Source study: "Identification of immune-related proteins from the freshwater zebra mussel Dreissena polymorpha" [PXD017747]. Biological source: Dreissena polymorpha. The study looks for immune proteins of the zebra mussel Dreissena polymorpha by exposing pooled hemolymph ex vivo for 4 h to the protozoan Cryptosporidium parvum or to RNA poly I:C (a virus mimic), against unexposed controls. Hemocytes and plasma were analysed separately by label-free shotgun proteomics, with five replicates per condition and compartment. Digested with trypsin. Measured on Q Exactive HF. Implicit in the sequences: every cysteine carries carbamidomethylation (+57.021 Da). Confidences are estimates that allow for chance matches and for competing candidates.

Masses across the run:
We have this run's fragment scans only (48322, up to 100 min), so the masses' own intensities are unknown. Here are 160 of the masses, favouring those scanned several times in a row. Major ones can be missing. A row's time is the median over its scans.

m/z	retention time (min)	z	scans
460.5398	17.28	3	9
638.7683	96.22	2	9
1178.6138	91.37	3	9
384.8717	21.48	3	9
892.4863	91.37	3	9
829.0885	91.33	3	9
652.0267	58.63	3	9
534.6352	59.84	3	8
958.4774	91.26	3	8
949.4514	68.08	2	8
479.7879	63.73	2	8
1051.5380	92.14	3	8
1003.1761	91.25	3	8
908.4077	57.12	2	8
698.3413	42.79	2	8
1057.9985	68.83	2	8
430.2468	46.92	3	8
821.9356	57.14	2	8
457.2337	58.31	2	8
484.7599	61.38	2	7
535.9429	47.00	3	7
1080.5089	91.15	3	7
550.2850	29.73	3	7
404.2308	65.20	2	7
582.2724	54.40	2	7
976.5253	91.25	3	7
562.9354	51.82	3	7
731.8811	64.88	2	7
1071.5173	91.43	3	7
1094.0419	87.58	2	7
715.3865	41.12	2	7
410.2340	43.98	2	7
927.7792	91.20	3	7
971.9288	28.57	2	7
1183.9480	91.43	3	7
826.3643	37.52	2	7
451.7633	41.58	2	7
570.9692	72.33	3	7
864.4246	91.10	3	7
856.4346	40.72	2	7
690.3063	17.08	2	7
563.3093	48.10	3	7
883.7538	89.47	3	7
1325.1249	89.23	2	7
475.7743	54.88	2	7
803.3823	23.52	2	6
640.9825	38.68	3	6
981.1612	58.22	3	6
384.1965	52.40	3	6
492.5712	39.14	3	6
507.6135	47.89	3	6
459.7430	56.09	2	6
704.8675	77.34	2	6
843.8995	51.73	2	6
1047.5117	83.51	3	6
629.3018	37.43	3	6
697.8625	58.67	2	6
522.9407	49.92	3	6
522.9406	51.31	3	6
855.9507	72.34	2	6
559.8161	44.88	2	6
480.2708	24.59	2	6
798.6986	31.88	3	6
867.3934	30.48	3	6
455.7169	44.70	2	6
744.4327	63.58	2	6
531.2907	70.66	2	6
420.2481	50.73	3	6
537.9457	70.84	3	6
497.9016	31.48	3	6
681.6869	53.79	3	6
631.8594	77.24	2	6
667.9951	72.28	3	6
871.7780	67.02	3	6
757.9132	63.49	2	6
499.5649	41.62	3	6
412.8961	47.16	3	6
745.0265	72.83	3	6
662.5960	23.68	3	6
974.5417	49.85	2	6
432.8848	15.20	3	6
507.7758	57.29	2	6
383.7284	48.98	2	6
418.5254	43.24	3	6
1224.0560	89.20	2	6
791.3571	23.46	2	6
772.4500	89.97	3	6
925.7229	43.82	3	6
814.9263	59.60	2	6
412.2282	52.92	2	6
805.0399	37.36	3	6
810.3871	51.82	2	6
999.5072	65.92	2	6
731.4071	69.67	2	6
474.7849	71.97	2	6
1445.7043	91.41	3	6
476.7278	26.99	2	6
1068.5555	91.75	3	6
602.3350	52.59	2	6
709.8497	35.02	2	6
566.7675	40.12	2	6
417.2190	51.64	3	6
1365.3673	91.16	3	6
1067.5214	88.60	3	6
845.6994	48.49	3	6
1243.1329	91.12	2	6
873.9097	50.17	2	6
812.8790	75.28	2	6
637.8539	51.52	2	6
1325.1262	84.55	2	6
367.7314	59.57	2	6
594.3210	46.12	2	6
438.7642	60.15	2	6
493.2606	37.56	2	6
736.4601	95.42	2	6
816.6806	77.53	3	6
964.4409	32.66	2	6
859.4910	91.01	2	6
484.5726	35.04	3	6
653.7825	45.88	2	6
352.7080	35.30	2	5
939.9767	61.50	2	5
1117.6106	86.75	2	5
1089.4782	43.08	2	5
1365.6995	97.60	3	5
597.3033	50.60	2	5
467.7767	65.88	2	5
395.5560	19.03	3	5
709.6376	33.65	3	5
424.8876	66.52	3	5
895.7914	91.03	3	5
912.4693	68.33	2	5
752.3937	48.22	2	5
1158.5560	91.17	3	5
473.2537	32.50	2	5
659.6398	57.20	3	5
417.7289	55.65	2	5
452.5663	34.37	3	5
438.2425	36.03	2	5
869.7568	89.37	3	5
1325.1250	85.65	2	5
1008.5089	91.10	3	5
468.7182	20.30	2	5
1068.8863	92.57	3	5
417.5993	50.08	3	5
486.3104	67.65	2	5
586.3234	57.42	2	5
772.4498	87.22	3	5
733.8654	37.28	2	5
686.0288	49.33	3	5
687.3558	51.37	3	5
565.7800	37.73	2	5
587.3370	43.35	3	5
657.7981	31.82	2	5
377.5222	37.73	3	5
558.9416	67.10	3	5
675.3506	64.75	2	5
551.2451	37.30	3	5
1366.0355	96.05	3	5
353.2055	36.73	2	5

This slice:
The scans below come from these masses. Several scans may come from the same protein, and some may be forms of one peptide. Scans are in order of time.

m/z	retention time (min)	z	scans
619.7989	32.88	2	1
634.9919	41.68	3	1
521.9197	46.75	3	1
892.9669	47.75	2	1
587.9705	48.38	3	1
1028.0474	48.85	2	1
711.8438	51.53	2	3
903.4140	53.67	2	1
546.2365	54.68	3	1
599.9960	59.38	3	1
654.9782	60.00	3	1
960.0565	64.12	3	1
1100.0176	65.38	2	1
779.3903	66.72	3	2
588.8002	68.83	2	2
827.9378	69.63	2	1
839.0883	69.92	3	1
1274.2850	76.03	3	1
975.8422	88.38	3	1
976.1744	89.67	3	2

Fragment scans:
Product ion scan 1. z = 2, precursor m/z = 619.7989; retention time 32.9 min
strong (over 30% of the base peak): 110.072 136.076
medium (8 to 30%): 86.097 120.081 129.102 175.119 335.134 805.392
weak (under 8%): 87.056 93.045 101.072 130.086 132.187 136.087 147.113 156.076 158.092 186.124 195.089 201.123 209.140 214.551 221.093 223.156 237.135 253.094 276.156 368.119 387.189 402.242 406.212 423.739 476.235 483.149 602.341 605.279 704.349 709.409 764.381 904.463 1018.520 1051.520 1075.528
Putative peptide: YGNVTVEAEEK
P(correct): 0.99
Close rivals: none
From: Fascin (DPMN_023724, A0A9D4LMM8)
What each peak is: y_1 at 147.113, y_2 at 276.156, y_4 at 476.235, y_5 at 605.279, y_6 at 704.349, y_7 at 805.392, y_8 at 904.463, y_9 at 1018.520, y_10 at 1075.528, b_2 at 221.093, b_3 at 335.134, y_1-H2O at 129.102, y_1-NH3 at 130.086, y_3-H2O at 387.189, immonium N at 87.056, immonium Y at 136.076

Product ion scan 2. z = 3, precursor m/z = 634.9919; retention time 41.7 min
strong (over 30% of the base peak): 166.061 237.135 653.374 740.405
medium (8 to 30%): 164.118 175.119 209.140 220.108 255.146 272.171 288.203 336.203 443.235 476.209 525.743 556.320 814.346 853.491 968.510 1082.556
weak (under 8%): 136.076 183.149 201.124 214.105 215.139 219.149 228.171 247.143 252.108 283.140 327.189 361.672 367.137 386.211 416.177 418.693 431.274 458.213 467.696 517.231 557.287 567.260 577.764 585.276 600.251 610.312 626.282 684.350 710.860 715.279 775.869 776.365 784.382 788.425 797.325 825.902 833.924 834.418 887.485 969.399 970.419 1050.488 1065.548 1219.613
Putative peptide: VHVFSNHNDISPLGNPR
P(correct): 0.75
Close rivals: none
What each peak is: y_1 at 175.119, y_2 at 272.171, y_3 at 386.211, y_4 at 443.235, y_5 at 556.320, y_6 at 653.374, y_6 2+ at 327.189, y_7 at 740.405, y_8 at 853.491, y_9 at 968.510, y_10 at 1082.556, y_11 at 1219.613, y_11 2+ at 610.312, y_13 2+ at 710.860, y_14 2+ at 784.382, y_15 2+ at 833.924, b_2 at 237.135, b_3 at 336.203, b_6 at 684.350, b_9 at 1050.488, b_9 2+ at 525.743, y_2-NH3 at 255.146, y_10-NH3 at 1065.548, y_14-NH3 2+ at 775.869, b_9-NH3 2+ at 517.231, a_2 at 209.140, int. IS at 201.124, int. VF-CO at 219.149, int. VF at 247.143, int. NH at 252.108, int. HND at 367.137, y_14-NH3 2+ isotope at 776.365

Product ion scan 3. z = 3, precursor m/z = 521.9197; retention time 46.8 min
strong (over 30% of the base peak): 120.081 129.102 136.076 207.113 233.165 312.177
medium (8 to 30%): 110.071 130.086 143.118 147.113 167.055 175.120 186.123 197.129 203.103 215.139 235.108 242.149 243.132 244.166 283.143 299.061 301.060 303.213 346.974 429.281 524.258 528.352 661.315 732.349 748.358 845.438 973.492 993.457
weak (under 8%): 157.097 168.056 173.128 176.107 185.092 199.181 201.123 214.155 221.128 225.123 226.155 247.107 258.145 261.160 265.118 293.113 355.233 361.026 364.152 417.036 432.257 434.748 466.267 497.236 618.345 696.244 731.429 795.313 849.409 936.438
Putative peptide: FIYFGSTSNDEKR
P(correct): 0.99
Close rivals: none
From: Uncharacterized protein (DPMN_121882, A0A9D4GQW9)
What each peak is: y_1 at 175.120, y_2 at 303.213, y_3 at 432.257, y_5 at 661.315, y_6 at 748.358, y_7 at 849.409, y_8 at 936.438, y_9 at 993.457, y_9 2+ at 497.236, b_2 at 261.160, a_2 at 233.165, immonium F at 120.081, immonium Y at 136.076

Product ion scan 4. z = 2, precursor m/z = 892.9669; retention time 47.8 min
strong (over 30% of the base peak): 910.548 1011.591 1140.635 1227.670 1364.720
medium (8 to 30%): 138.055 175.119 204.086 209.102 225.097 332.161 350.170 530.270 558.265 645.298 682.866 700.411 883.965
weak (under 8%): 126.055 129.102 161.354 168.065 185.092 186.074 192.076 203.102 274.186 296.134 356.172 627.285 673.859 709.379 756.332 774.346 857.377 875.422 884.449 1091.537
Putative peptide: TTFAHSETPIGQQLVR
P(correct): 0.99
Close rivals: none
From: Fibrinogen C-terminal domain-containing protein (DPMN_084409, A0A9D3YBR1)
What each peak is: y_1 at 175.119, y_2 at 274.186, y_6 at 700.411, y_8 at 910.548, y_9 at 1011.591, y_10 at 1140.635, y_11 at 1227.670, y_12 at 1364.720, y_12 2+ at 682.866, b_2 at 203.102, b_3 at 350.170, b_5 at 558.265, b_6 at 645.298, b_7 at 774.346, y_12-H2O 2+ at 673.859, y_13-H2O 2+ at 709.379, b_2-H2O at 185.092, b_3-H2O at 332.161, b_6-H2O at 627.285, b_7-H2O at 756.332, b_8-H2O at 857.377, a_5 at 530.270, precursor-H2O 2+ at 883.965, precursor-NH3 2+ at 884.449, int. AH at 209.102, int. HS at 225.097, int. AHS at 296.134, int. FAH at 356.172

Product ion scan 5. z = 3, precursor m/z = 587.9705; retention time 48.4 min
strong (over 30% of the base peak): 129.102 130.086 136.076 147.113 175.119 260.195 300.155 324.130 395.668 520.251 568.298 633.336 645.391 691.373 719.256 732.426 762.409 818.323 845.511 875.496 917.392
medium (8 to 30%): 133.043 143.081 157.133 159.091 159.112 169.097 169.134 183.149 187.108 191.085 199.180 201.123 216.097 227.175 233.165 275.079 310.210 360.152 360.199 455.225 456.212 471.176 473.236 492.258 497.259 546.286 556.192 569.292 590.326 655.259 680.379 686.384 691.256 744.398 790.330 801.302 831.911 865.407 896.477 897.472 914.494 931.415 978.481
Putative peptide: VSCNHGYVLSGTNIIK
P(correct): 0.99
Close rivals: none
From: Sushi domain-containing protein (DPMN_063410, A0A9D4CBD6)
What each peak is: y_1 at 147.113, y_2 at 260.195, y_6 at 645.391, y_7 at 732.426, y_8 at 845.511, y_15 2+ at 831.911, b_2 at 187.108, b_6 at 655.259, b_7 at 818.323, b_8 at 917.392, y_1-H2O at 129.102, y_1-NH3 at 130.086, b_2-H2O at 169.097, b_7-NH3 at 801.302, a_2 at 159.112, a_7 at 790.330, int. SGTN at 360.152, immonium C(cam) at 133.043, immonium Y at 136.076
Probably mixed in: ADIIATGTSGIR (2+, m/z 587.83): y_1 at 175.119, b_3 at 300.155, y_6 at 590.326, y_7 at 691.373, y_8 at 762.409, y_9 at 875.496

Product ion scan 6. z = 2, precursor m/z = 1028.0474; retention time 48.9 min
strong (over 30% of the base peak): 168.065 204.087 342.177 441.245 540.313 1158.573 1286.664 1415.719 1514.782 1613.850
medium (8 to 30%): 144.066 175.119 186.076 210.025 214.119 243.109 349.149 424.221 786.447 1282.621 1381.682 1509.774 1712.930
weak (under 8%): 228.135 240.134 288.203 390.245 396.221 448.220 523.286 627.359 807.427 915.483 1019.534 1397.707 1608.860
Putative peptide: VNQVVVEKENEANAELIR isolated at M+1
P(correct): 0.50
Close rivals: VNQVVVEKENEANAELLR isolated at M+1, 0.50
The sequence fits with Ile and with Leu.
From: Sushi domain-containing protein (DPMN_063410, A0A9D4CBD6)
What each peak is under the best match: y_1 at 175.119, y_2 at 288.203, y_7 at 786.447, y_8 at 915.483, y_10 at 1158.573, y_11 at 1286.664, y_12 at 1415.719, y_13 at 1514.782, y_14 at 1613.850, y_14 2+ at 807.427, y_15 at 1712.930, b_2 at 214.119, b_3 at 342.177, b_4 at 441.245, b_5 at 540.313, y_12-H2O at 1397.707, b_4-NH3 at 424.221, b_5-NH3 at 523.286, int. QV at 228.135, int. NQ at 243.109

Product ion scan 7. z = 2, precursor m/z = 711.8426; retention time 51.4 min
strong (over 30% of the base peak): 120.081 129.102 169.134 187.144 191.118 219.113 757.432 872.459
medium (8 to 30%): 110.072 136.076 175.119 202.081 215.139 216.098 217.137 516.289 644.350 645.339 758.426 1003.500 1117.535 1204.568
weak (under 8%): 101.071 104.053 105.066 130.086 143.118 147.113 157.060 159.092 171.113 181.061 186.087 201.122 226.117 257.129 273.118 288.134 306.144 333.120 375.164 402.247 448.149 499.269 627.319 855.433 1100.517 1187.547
Putative peptide: no reliable match

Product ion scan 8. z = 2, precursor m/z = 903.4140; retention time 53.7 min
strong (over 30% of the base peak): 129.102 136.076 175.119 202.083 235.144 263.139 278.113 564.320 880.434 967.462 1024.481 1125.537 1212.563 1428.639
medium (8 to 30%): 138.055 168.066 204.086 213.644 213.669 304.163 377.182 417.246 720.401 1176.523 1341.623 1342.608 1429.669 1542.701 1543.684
Putative peptide: VYNSESTGSCGVFLER isolated at M+1
P(correct): 0.99
Close rivals: none
From: NTR domain-containing protein (DPMN_103260, A0A9D4H9H3)
What each peak is: y_1 at 175.119, y_2 at 304.163, y_3 at 417.246, y_4 at 564.320, y_6 at 720.401, y_7 at 880.434, y_8 at 967.462, y_9 at 1024.481, y_10 at 1125.537, y_11 at 1212.563, y_12 at 1341.623, y_13 at 1428.639, y_14 at 1542.701, b_2 at 263.139, b_3 at 377.182, a_2 at 235.144, int. NS at 202.083, int. YN at 278.113, immonium Y at 136.076

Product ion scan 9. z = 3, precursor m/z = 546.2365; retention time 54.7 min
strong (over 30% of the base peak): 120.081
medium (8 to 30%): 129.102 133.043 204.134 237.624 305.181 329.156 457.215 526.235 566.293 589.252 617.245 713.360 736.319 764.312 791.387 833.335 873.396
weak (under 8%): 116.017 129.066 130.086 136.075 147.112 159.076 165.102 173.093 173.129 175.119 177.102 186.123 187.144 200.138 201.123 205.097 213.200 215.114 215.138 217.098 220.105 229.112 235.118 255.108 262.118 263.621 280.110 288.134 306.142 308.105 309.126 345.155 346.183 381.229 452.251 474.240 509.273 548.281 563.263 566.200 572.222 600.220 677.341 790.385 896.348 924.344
Putative peptide: RGDQCFCFGGFTGK
P(correct): 0.99
Close rivals: none
From: Uncharacterized protein (DPMN_121882, A0A9D4GQW9)
What each peak is: y_1 at 147.112, y_2 at 204.134, y_3 at 305.181, y_4 at 452.251, y_5 at 509.273, y_6 at 566.293, y_7 at 713.360, y_8 at 873.396, b_3 at 329.156, b_4 at 457.215, b_4 2+ at 229.112, b_5 at 617.245, b_5 2+ at 309.126, b_6 at 764.312, b_7 at 924.344, y_1-H2O at 129.102, y_1-NH3 at 130.086, y_2-H2O at 186.123, y_6-H2O at 548.281, b_4-H2O 2+ at 220.105, b_5-NH3 at 600.220, a_5 at 589.252, a_6 at 736.319, a_7 at 896.348, int. TG at 159.076, int. FG-CO at 177.102, int. FG at 205.097, int. FGG at 262.118, int. CF-CO at 280.110, int. GFT-H2O at 288.134, int. GFT at 306.142, int. CF at 308.105, immonium F at 120.081, immonium C(cam) at 133.043

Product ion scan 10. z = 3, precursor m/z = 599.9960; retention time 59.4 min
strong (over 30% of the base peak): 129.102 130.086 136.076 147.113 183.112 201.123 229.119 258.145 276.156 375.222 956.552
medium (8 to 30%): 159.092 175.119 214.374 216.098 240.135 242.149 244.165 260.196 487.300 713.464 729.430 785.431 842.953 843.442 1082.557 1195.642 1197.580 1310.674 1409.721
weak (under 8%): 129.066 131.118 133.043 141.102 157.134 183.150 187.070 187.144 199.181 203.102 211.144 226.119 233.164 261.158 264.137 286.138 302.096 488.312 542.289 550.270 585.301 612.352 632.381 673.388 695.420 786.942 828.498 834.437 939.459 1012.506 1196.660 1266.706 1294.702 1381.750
Putative peptide: LDGEVNRLEVNALVEK
P(correct): 0.99
Close rivals: none
From: Sushi domain-containing protein (DPMN_063410, A0A9D4CBD6)
What each peak is: y_1 at 147.113, y_2 at 276.156, y_3 at 375.222, y_4 at 488.312, y_6 at 673.388, y_14 2+ at 785.431, y_15 2+ at 842.953, b_2 at 229.119, b_3 at 286.138, b_12 at 1310.674, y_1-H2O at 129.102, y_1-NH3 at 130.086, y_11-H2O at 1266.706, y_15-NH3 2+ at 834.437, a_2 at 201.123, a_3 at 258.145, int. DGE at 302.096

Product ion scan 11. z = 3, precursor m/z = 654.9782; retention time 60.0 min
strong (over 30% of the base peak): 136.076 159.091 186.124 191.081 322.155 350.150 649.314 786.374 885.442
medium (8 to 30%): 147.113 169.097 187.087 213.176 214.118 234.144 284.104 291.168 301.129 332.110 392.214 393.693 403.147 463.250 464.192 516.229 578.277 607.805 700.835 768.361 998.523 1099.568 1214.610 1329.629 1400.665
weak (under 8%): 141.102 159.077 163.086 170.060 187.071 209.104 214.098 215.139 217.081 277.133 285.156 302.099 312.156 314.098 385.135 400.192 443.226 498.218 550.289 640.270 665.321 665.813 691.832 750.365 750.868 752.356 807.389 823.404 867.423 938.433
Putative peptide: YWNVADDTLVHADATGSK
P(correct): 0.99
Close rivals: none
From: Fascin (DPMN_023724, A0A9D4LMM8)
What each peak is: y_1 at 147.113, y_2 at 234.144, y_3 at 291.168, y_4 at 392.214, y_5 at 463.250, y_6 at 578.277, y_7 at 649.314, y_8 at 786.374, y_8 2+ at 393.693, y_9 at 885.442, y_9 2+ at 443.226, y_10 at 998.523, y_11 at 1099.568, y_11 2+ at 550.289, y_12 at 1214.610, y_12 2+ at 607.805, y_13 at 1329.629, y_13 2+ at 665.321, y_14 at 1400.665, y_14 2+ at 700.835, y_15 2+ at 750.365, y_16 2+ at 807.389, b_2 at 350.150, b_3 at 464.192, y_8-H2O at 768.361, y_9-H2O at 867.423, y_14-H2O 2+ at 691.832, a_2 at 322.155, int. TG at 159.077, int. NV-CO at 186.124, int. AD at 187.071, int. HA at 209.104, int. NV at 214.118, int. TL at 215.139, int. DT at 217.081, int. NVA at 285.156, int. WN at 301.129, int. ADD at 302.099, int. DDT-H2O at 314.098, int. DDT at 332.110, int. ADDT at 403.147, immonium Y at 136.076, immonium W at 159.091, y_15 2+ isotope at 750.868

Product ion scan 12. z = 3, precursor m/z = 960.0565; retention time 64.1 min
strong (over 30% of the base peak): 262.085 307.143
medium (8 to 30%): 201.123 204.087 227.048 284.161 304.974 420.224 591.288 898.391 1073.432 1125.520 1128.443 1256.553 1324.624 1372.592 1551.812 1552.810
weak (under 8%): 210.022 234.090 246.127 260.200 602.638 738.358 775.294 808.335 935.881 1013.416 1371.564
Putative peptide: TCIDGWSGDQCNIDKDDCFGNLCK
P(correct): 0.90
Close rivals: none
From: Delta-like protein (DPMN_004270, A0A9D4MQ15)
What each peak is: y_2 at 307.143, y_3 at 420.224, y_5 at 591.288, y_6 at 738.358, y_7 at 898.391, y_8 at 1013.416, y_9 at 1128.443, y_11 at 1371.564, y_18 2+ at 1073.432, b_2 at 262.085, a_2 at 234.090

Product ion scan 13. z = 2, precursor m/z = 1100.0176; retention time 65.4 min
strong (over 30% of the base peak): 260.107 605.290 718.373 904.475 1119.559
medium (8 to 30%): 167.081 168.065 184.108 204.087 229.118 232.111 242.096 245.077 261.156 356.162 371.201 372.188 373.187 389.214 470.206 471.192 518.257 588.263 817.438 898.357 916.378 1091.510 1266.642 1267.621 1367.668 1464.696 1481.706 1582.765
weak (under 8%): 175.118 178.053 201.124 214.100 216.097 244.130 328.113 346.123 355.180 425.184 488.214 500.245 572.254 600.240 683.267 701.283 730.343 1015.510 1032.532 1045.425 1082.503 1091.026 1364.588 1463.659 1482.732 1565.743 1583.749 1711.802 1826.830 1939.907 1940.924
Putative peptide: QMLDETNTFSQSVISEQNK
P(correct): 0.99
Close rivals: none
From: Sushi domain-containing protein (DPMN_063410, A0A9D4CBD6)
What each peak is: y_2 at 261.156, y_3 at 389.214, y_4 at 518.257, y_5 at 605.290, y_6 at 718.373, y_7 at 817.438, y_8 at 904.475, y_9 at 1032.532, y_10 at 1119.559, y_11 at 1266.642, y_12 at 1367.668, y_13 at 1481.706, y_14 at 1582.765, y_15 at 1711.802, y_16 at 1826.830, y_17 at 1939.907, b_2 at 260.107, b_3 at 373.187, b_4 at 488.214, y_2-NH3 at 244.130, y_3-H2O at 371.201, y_3-NH3 at 372.188, y_4-H2O at 500.245, y_5-NH3 at 588.263, y_9-NH3 at 1015.510, y_13-NH3 at 1464.696, y_14-NH3 at 1565.743, b_2-H2O at 242.096, b_3-H2O at 355.180, b_3-NH3 at 356.162, b_4-H2O at 470.206, b_4-NH3 at 471.192, b_5-NH3 at 600.240, b_6-NH3 at 701.283, b_8-NH3 at 916.378, b_12-H2O at 1364.588, b_13-H2O at 1463.659, a_2 at 232.111, precursor-H2O 2+ at 1091.026, precursor-NH3 2+ at 1091.510, int. IS at 201.124, int. TN at 216.097, int. LD at 229.118, int. DE at 245.077, int. DET-H2O at 328.113, int. DET at 346.123, y_17 isotope at 1940.924

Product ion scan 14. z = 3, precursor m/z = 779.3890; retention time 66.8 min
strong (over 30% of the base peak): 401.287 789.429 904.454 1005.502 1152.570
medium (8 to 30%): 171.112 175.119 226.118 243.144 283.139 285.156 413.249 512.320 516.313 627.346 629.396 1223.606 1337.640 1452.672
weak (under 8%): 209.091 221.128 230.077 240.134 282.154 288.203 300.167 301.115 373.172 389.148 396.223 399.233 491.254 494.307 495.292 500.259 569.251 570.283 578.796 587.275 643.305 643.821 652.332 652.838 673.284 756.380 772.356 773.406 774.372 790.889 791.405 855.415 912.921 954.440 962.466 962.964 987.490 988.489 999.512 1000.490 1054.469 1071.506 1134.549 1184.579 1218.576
Putative peptide: IGNKVDEKDNAFTDCLDLLR
P(correct): 0.99
Close rivals: none
From: Fibrinogen C-terminal domain-containing protein (DPMN_084409, A0A9D3YBR1)
What each peak is: y_1 at 175.119, y_2 at 288.203, y_3 at 401.287, y_4 at 516.313, y_5 at 629.396, y_6 at 789.429, y_7 at 904.454, y_8 at 1005.502, y_9 at 1152.570, y_10 at 1223.606, y_11 at 1337.640, y_12 at 1452.672, y_13 2+ at 790.889, y_14 2+ at 855.415, y_15 2+ at 912.921, y_16 2+ at 962.466, b_2 at 171.112, b_3 at 285.156, b_4 at 413.249, b_5 at 512.320, b_6 at 627.346, b_7 at 756.380, b_9 at 999.512, b_9 2+ at 500.259, b_11 at 1184.579, b_14 2+ at 774.372, y_8-H2O at 987.490, y_9-H2O at 1134.549, b_4-NH3 at 396.223, b_5-H2O at 494.307, b_5-NH3 at 495.292, b_9-H2O 2+ at 491.254, int. DN at 230.077, int. NK at 243.144, int. GNK at 300.167, int. DNA at 301.115, int. DEK at 373.172, int. DCL at 389.148, int. GNKV at 399.233, y_16 2+ isotope at 962.964, y_8-H2O isotope at 988.489

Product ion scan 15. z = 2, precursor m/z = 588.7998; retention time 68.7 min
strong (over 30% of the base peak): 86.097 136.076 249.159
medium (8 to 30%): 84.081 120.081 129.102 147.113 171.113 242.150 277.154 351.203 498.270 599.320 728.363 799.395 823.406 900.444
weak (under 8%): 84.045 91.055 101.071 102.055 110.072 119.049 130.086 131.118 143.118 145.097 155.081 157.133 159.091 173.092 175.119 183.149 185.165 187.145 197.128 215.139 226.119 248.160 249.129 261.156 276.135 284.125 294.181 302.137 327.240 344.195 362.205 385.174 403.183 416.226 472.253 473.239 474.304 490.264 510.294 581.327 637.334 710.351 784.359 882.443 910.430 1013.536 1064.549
Putative peptide: YLTAETFGFK
P(correct): 0.99
Close rivals: none
From: Fascin (DPMN_023724, A0A9D4LMM8)
What each peak is: y_1 at 147.113, y_2 at 294.181, y_3 at 351.203, y_4 at 498.270, y_5 at 599.320, y_6 at 728.363, y_7 at 799.395, y_8 at 900.444, y_9 at 1013.536, b_2 at 277.154, y_1-H2O at 129.102, y_1-NH3 at 130.086, y_6-H2O at 710.351, y_8-H2O at 882.443, a_2 at 249.159, int. TA-CO at 145.097, int. TA-H2O at 155.081, int. TA at 173.092, int. LT-CO at 187.145, int. LT-H2O at 197.128, int. LT at 215.139, int. TAE-H2O at 284.125, int. TAE at 302.137, int. TAET at 403.183, immonium E-H2O at 84.045, immonium K-NH3 at 84.081, immonium L/I at 86.097, immonium E at 102.055, immonium F at 120.081, immonium Y at 136.076
Probably mixed in: LGAIWFQTNK (2+, m/z 589.32): b_2 at 171.113, b_3 at 242.150, y_2 at 261.156, y_3 at 362.205, y_4 at 490.264, y_5 at 637.334, y_6 at 823.406, y_9 at 1064.549

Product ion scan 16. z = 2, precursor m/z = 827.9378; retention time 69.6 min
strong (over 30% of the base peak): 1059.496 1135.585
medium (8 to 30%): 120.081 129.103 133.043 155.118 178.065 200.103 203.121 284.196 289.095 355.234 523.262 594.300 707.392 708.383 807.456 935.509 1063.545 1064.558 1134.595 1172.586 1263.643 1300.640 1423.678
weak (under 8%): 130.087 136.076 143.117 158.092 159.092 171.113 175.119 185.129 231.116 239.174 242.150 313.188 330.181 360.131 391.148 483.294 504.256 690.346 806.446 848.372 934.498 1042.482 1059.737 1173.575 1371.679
Putative peptide: GIIAQLPNSAWGTGNR
P(correct): 0.99
Close rivals: none
From: Uncharacterized protein (DPMN_159330, A0A9D4EP26)
What each peak is: y_1 at 175.119, y_5 at 504.256, y_10 at 1059.496, y_11 at 1172.586, y_12 at 1300.640, y_13 at 1371.679, b_2 at 171.113, b_3 at 284.196, b_4 at 355.234, b_5 at 483.294, y_1-NH3 at 158.092, b_11-NH3 at 1134.595, a_2 at 143.117, int. IAQ at 313.188, immonium W at 159.092

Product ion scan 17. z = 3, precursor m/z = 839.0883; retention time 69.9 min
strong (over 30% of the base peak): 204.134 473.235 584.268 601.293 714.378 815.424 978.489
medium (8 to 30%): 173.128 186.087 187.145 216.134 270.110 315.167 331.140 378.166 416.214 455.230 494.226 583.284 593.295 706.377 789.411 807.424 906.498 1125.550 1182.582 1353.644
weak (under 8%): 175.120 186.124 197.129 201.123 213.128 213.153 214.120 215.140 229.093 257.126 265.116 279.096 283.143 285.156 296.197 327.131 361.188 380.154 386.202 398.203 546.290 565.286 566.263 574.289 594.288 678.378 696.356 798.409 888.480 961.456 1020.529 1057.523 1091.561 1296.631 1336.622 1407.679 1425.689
Putative peptide: SKYDVLTVNAAGNGFYTIQGPDGK
P(correct): 0.99
Close rivals: none
From: Fascin (DPMN_023724, A0A9D4LMM8)
What each peak is: y_2 at 204.134, y_4 at 416.214, y_5 at 473.235, y_6 at 601.293, y_7 at 714.378, y_8 at 815.424, y_9 at 978.489, y_10 at 1125.550, y_11 at 1182.582, y_12 at 1296.631, y_13 at 1353.644, b_2 at 216.134, b_4 at 494.226, b_5 at 593.295, b_6 at 706.377, b_7 at 807.424, b_8 at 906.498, b_9 at 1020.529, b_10 at 1091.561, b_10 2+ at 546.290, y_2-H2O at 186.124, y_4-H2O at 398.203, y_5-H2O at 455.230, y_6-H2O at 583.284, y_6-NH3 at 584.268, y_8-NH3 at 798.409, y_9-NH3 at 961.456, y_13-NH3 at 1336.622, b_3-H2O at 361.188, b_7-H2O at 789.411, b_8-H2O at 888.480, a_6 at 678.378, int. TV-CO at 173.128, int. NA at 186.087, int. LT-CO at 187.145, int. LT-H2O at 197.129, int. TV at 201.123, int. VN at 214.120, int. LT at 215.140, int. GNG at 229.093, int. NAA at 257.126, int. YT at 265.116, int. GPD at 270.110, int. YD at 279.096, int. VNA at 285.156, int. TVN at 315.167, int. GPDG at 327.131, int. YDV at 378.166, int. TVNA at 386.202

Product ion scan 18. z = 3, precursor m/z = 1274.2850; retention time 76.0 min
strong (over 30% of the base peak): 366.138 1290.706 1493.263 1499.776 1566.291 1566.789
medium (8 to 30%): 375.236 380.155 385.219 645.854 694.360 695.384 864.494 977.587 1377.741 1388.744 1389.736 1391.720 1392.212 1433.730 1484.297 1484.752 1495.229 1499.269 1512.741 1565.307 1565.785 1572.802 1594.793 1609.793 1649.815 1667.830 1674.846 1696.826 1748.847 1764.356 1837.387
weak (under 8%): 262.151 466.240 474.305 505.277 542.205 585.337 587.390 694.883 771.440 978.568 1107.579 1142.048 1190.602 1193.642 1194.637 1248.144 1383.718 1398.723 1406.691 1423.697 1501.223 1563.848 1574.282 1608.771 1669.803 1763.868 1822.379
Putative peptide: no peptide assigned

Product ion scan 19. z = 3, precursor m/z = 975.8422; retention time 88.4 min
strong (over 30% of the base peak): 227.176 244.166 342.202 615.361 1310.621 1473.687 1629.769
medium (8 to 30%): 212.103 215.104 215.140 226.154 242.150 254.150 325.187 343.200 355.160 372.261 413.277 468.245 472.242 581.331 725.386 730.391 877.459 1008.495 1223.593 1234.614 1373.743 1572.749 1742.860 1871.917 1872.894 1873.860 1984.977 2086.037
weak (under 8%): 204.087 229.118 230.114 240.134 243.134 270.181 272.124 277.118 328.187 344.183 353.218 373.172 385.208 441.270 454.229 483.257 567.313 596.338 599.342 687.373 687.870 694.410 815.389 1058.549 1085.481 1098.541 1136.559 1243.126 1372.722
Putative peptide: LLDVGTIQTIELGVYSSQMFDGWKPK
P(correct): 0.99
Close rivals: none
From: Uncharacterized protein (DPMN_153675, A0A9D4FJS1)
What each peak is: y_2 at 244.166, y_3 at 372.261, y_5 at 615.361, y_6 at 730.391, y_7 at 877.459, y_8 at 1008.495, y_9 at 1136.559, y_10 at 1223.593, y_11 at 1310.621, y_12 at 1473.687, y_13 at 1572.749, y_14 at 1629.769, y_14 2+ at 815.389, y_15 at 1742.860, y_16 at 1871.917, y_17 at 1984.977, y_18 at 2086.037, y_22 2+ at 1243.126, b_2 at 227.176, b_3 at 342.202, b_4 at 441.270, b_6 at 599.342, y_2-H2O at 226.154, y_19-H2O 2+ at 1098.541, y_22-NH3 2+ at 1234.614, b_6-H2O at 581.331, b_7-H2O at 694.410, a_4 at 413.277, int. QT-H2O at 212.103, int. DV at 215.104, int. TI at 215.140, int. LD at 229.118, int. QT at 230.114, int. IQ at 242.150, int. IE at 243.134, int. LGV at 270.181, int. DVG at 272.124, int. TIQ-H2O at 325.187, int. LDV at 328.187, int. TIQ at 343.200, int. TIE at 344.183, int. DVGT at 373.172, int. LDVG at 385.208, int. QTIE at 472.242

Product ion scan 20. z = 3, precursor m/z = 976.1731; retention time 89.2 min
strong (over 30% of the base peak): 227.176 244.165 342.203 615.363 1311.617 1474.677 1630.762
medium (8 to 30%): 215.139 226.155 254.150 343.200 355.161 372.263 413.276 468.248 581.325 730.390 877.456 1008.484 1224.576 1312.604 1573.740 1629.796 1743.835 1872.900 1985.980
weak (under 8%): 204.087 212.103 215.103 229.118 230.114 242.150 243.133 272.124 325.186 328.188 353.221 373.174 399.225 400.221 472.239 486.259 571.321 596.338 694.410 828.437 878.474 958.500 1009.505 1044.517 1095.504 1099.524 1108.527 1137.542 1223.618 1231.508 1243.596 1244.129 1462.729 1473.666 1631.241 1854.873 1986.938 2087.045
Against scan 19, the neutral mass is about 0.99 Da heavier. Recurring here: that scan's b_2, b_3, y_2, y_3, y_5, y_6, y_7 and y_8. Moved by the same mass: scan 19's y_9 to 1137.542, y_10 to 1224.576, y_11 to 1311.617, y_12 to 1474.677, y_13 to 1573.740.
Putative peptide: LLDVGTIQTIELGVYSSQ[+0.9840]MFDGWKPK
P(correct): 0.99
Close rivals: none
From: Uncharacterized protein (DPMN_153675, A0A9D4FJS1)
What each peak is: y_2 at 244.165, y_3 at 372.263, y_5 at 615.363, y_6 at 730.390, y_7 at 877.456, y_8 at 1008.484, y_9 at 1137.542, y_10 at 1224.576, y_11 at 1311.617, y_12 at 1474.677, y_13 at 1573.740, y_14 at 1630.762, y_15 at 1743.835, y_16 at 1872.900, y_17 at 1985.980, y_18 at 2087.045, y_22 2+ at 1243.596, b_2 at 227.176, b_3 at 342.203, y_2-H2O at 226.155, y_16-H2O at 1854.873, y_19-NH3 2+ at 1099.524, b_6-H2O at 581.325, b_7-H2O at 694.410, int. QT-H2O at 212.103, int. DV at 215.103, int. TI at 215.139, int. LD at 229.118, int. QT at 230.114, int. IQ at 242.150, int. IE at 243.133, int. DVG at 272.124, int. TIQ-H2O at 325.186, int. LDV at 328.188, int. TIQ at 343.200, int. DVGT at 373.174, int. ELGV at 399.225, int. GTIQ at 400.221, int. QTIE at 472.239

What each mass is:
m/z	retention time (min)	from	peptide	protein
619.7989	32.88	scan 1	YGNVTVEAEEK	Fascin (A0A9D4LMM8)
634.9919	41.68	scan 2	VHVFSNHNDISPLGNPR (uncertain)	-
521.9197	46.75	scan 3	FIYFGSTSNDEKR	Uncharacterized protein (A0A9D4GQW9)
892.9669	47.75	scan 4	TTFAHSETPIGQQLVR	Fibrinogen C-terminal domain-containing protein (A0A9D3YBR1)
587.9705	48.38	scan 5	VSCNHGYVLSGTNIIK	Sushi domain-containing protein (A0A9D4CBD6)
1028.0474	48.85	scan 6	VNQVVVEKENEANAELIR isolated at M+1 (I or L uncertain)	Sushi domain-containing protein (A0A9D4CBD6)
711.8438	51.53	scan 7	unknown	-
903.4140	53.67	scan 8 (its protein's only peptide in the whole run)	VYNSESTGSCGVFLER isolated at M+1	NTR domain-containing protein (A0A9D4H9H3) (rests on one peptide)
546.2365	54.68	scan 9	RGDQCFCFGGFTGK	Uncharacterized protein (A0A9D4GQW9)
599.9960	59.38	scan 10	LDGEVNRLEVNALVEK	Sushi domain-containing protein (A0A9D4CBD6)
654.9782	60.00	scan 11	YWNVADDTLVHADATGSK	Fascin (A0A9D4LMM8)
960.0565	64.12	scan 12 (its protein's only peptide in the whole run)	TCIDGWSGDQCNIDKDDCFGNLCK	Delta-like protein (A0A9D4MQ15) (rests on one peptide)
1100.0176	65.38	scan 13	QMLDETNTFSQSVISEQNK	Sushi domain-containing protein (A0A9D4CBD6)
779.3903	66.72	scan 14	IGNKVDEKDNAFTDCLDLLR	Fibrinogen C-terminal domain-containing protein (A0A9D3YBR1)
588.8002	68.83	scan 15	YLTAETFGFK	Fascin (A0A9D4LMM8)
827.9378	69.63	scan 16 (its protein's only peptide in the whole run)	GIIAQLPNSAWGTGNR	Uncharacterized protein (A0A9D4EP26) (rests on one peptide)
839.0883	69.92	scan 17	SKYDVLTVNAAGNGFYTIQGPDGK	Fascin (A0A9D4LMM8)
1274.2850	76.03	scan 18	unknown	-
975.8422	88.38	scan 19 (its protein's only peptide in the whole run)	LLDVGTIQTIELGVYSSQMFDGWKPK	Uncharacterized protein (A0A9D4FJS1) (rests on one peptide)
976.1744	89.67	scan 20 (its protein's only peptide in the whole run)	LLDVGTIQTIELGVYSSQ[+0.9840]MFDGWKPK	Uncharacterized protein (A0A9D4FJS1) (rests on one peptide)

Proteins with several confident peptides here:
- Scans 1, 11, 15 and 17: 4 peptides of Fascin (DPMN_023724, A0A9D4LMM8). These scans cover residues 27-36, 76-86 and 409-450 of its 494 residues.
- Scans 3 and 9: 2 peptides of Uncharacterized protein (DPMN_121882, A0A9D4GQW9). These scans cover residues 198-210 and 326-339 of its 396 residues.
- Scans 4 and 14: 2 peptides of Fibrinogen C-terminal domain-containing protein (DPMN_084409, A0A9D3YBR1). These scans cover residues 48-63 and 135-154 of its 354 residues.
- Scans 5, 6, 10 and 13: 4 peptides of Sushi domain-containing protein (DPMN_063410, A0A9D4CBD6). These scans cover residues 123-140, 177-195, 210-225 and 357-372 of its 411 residues.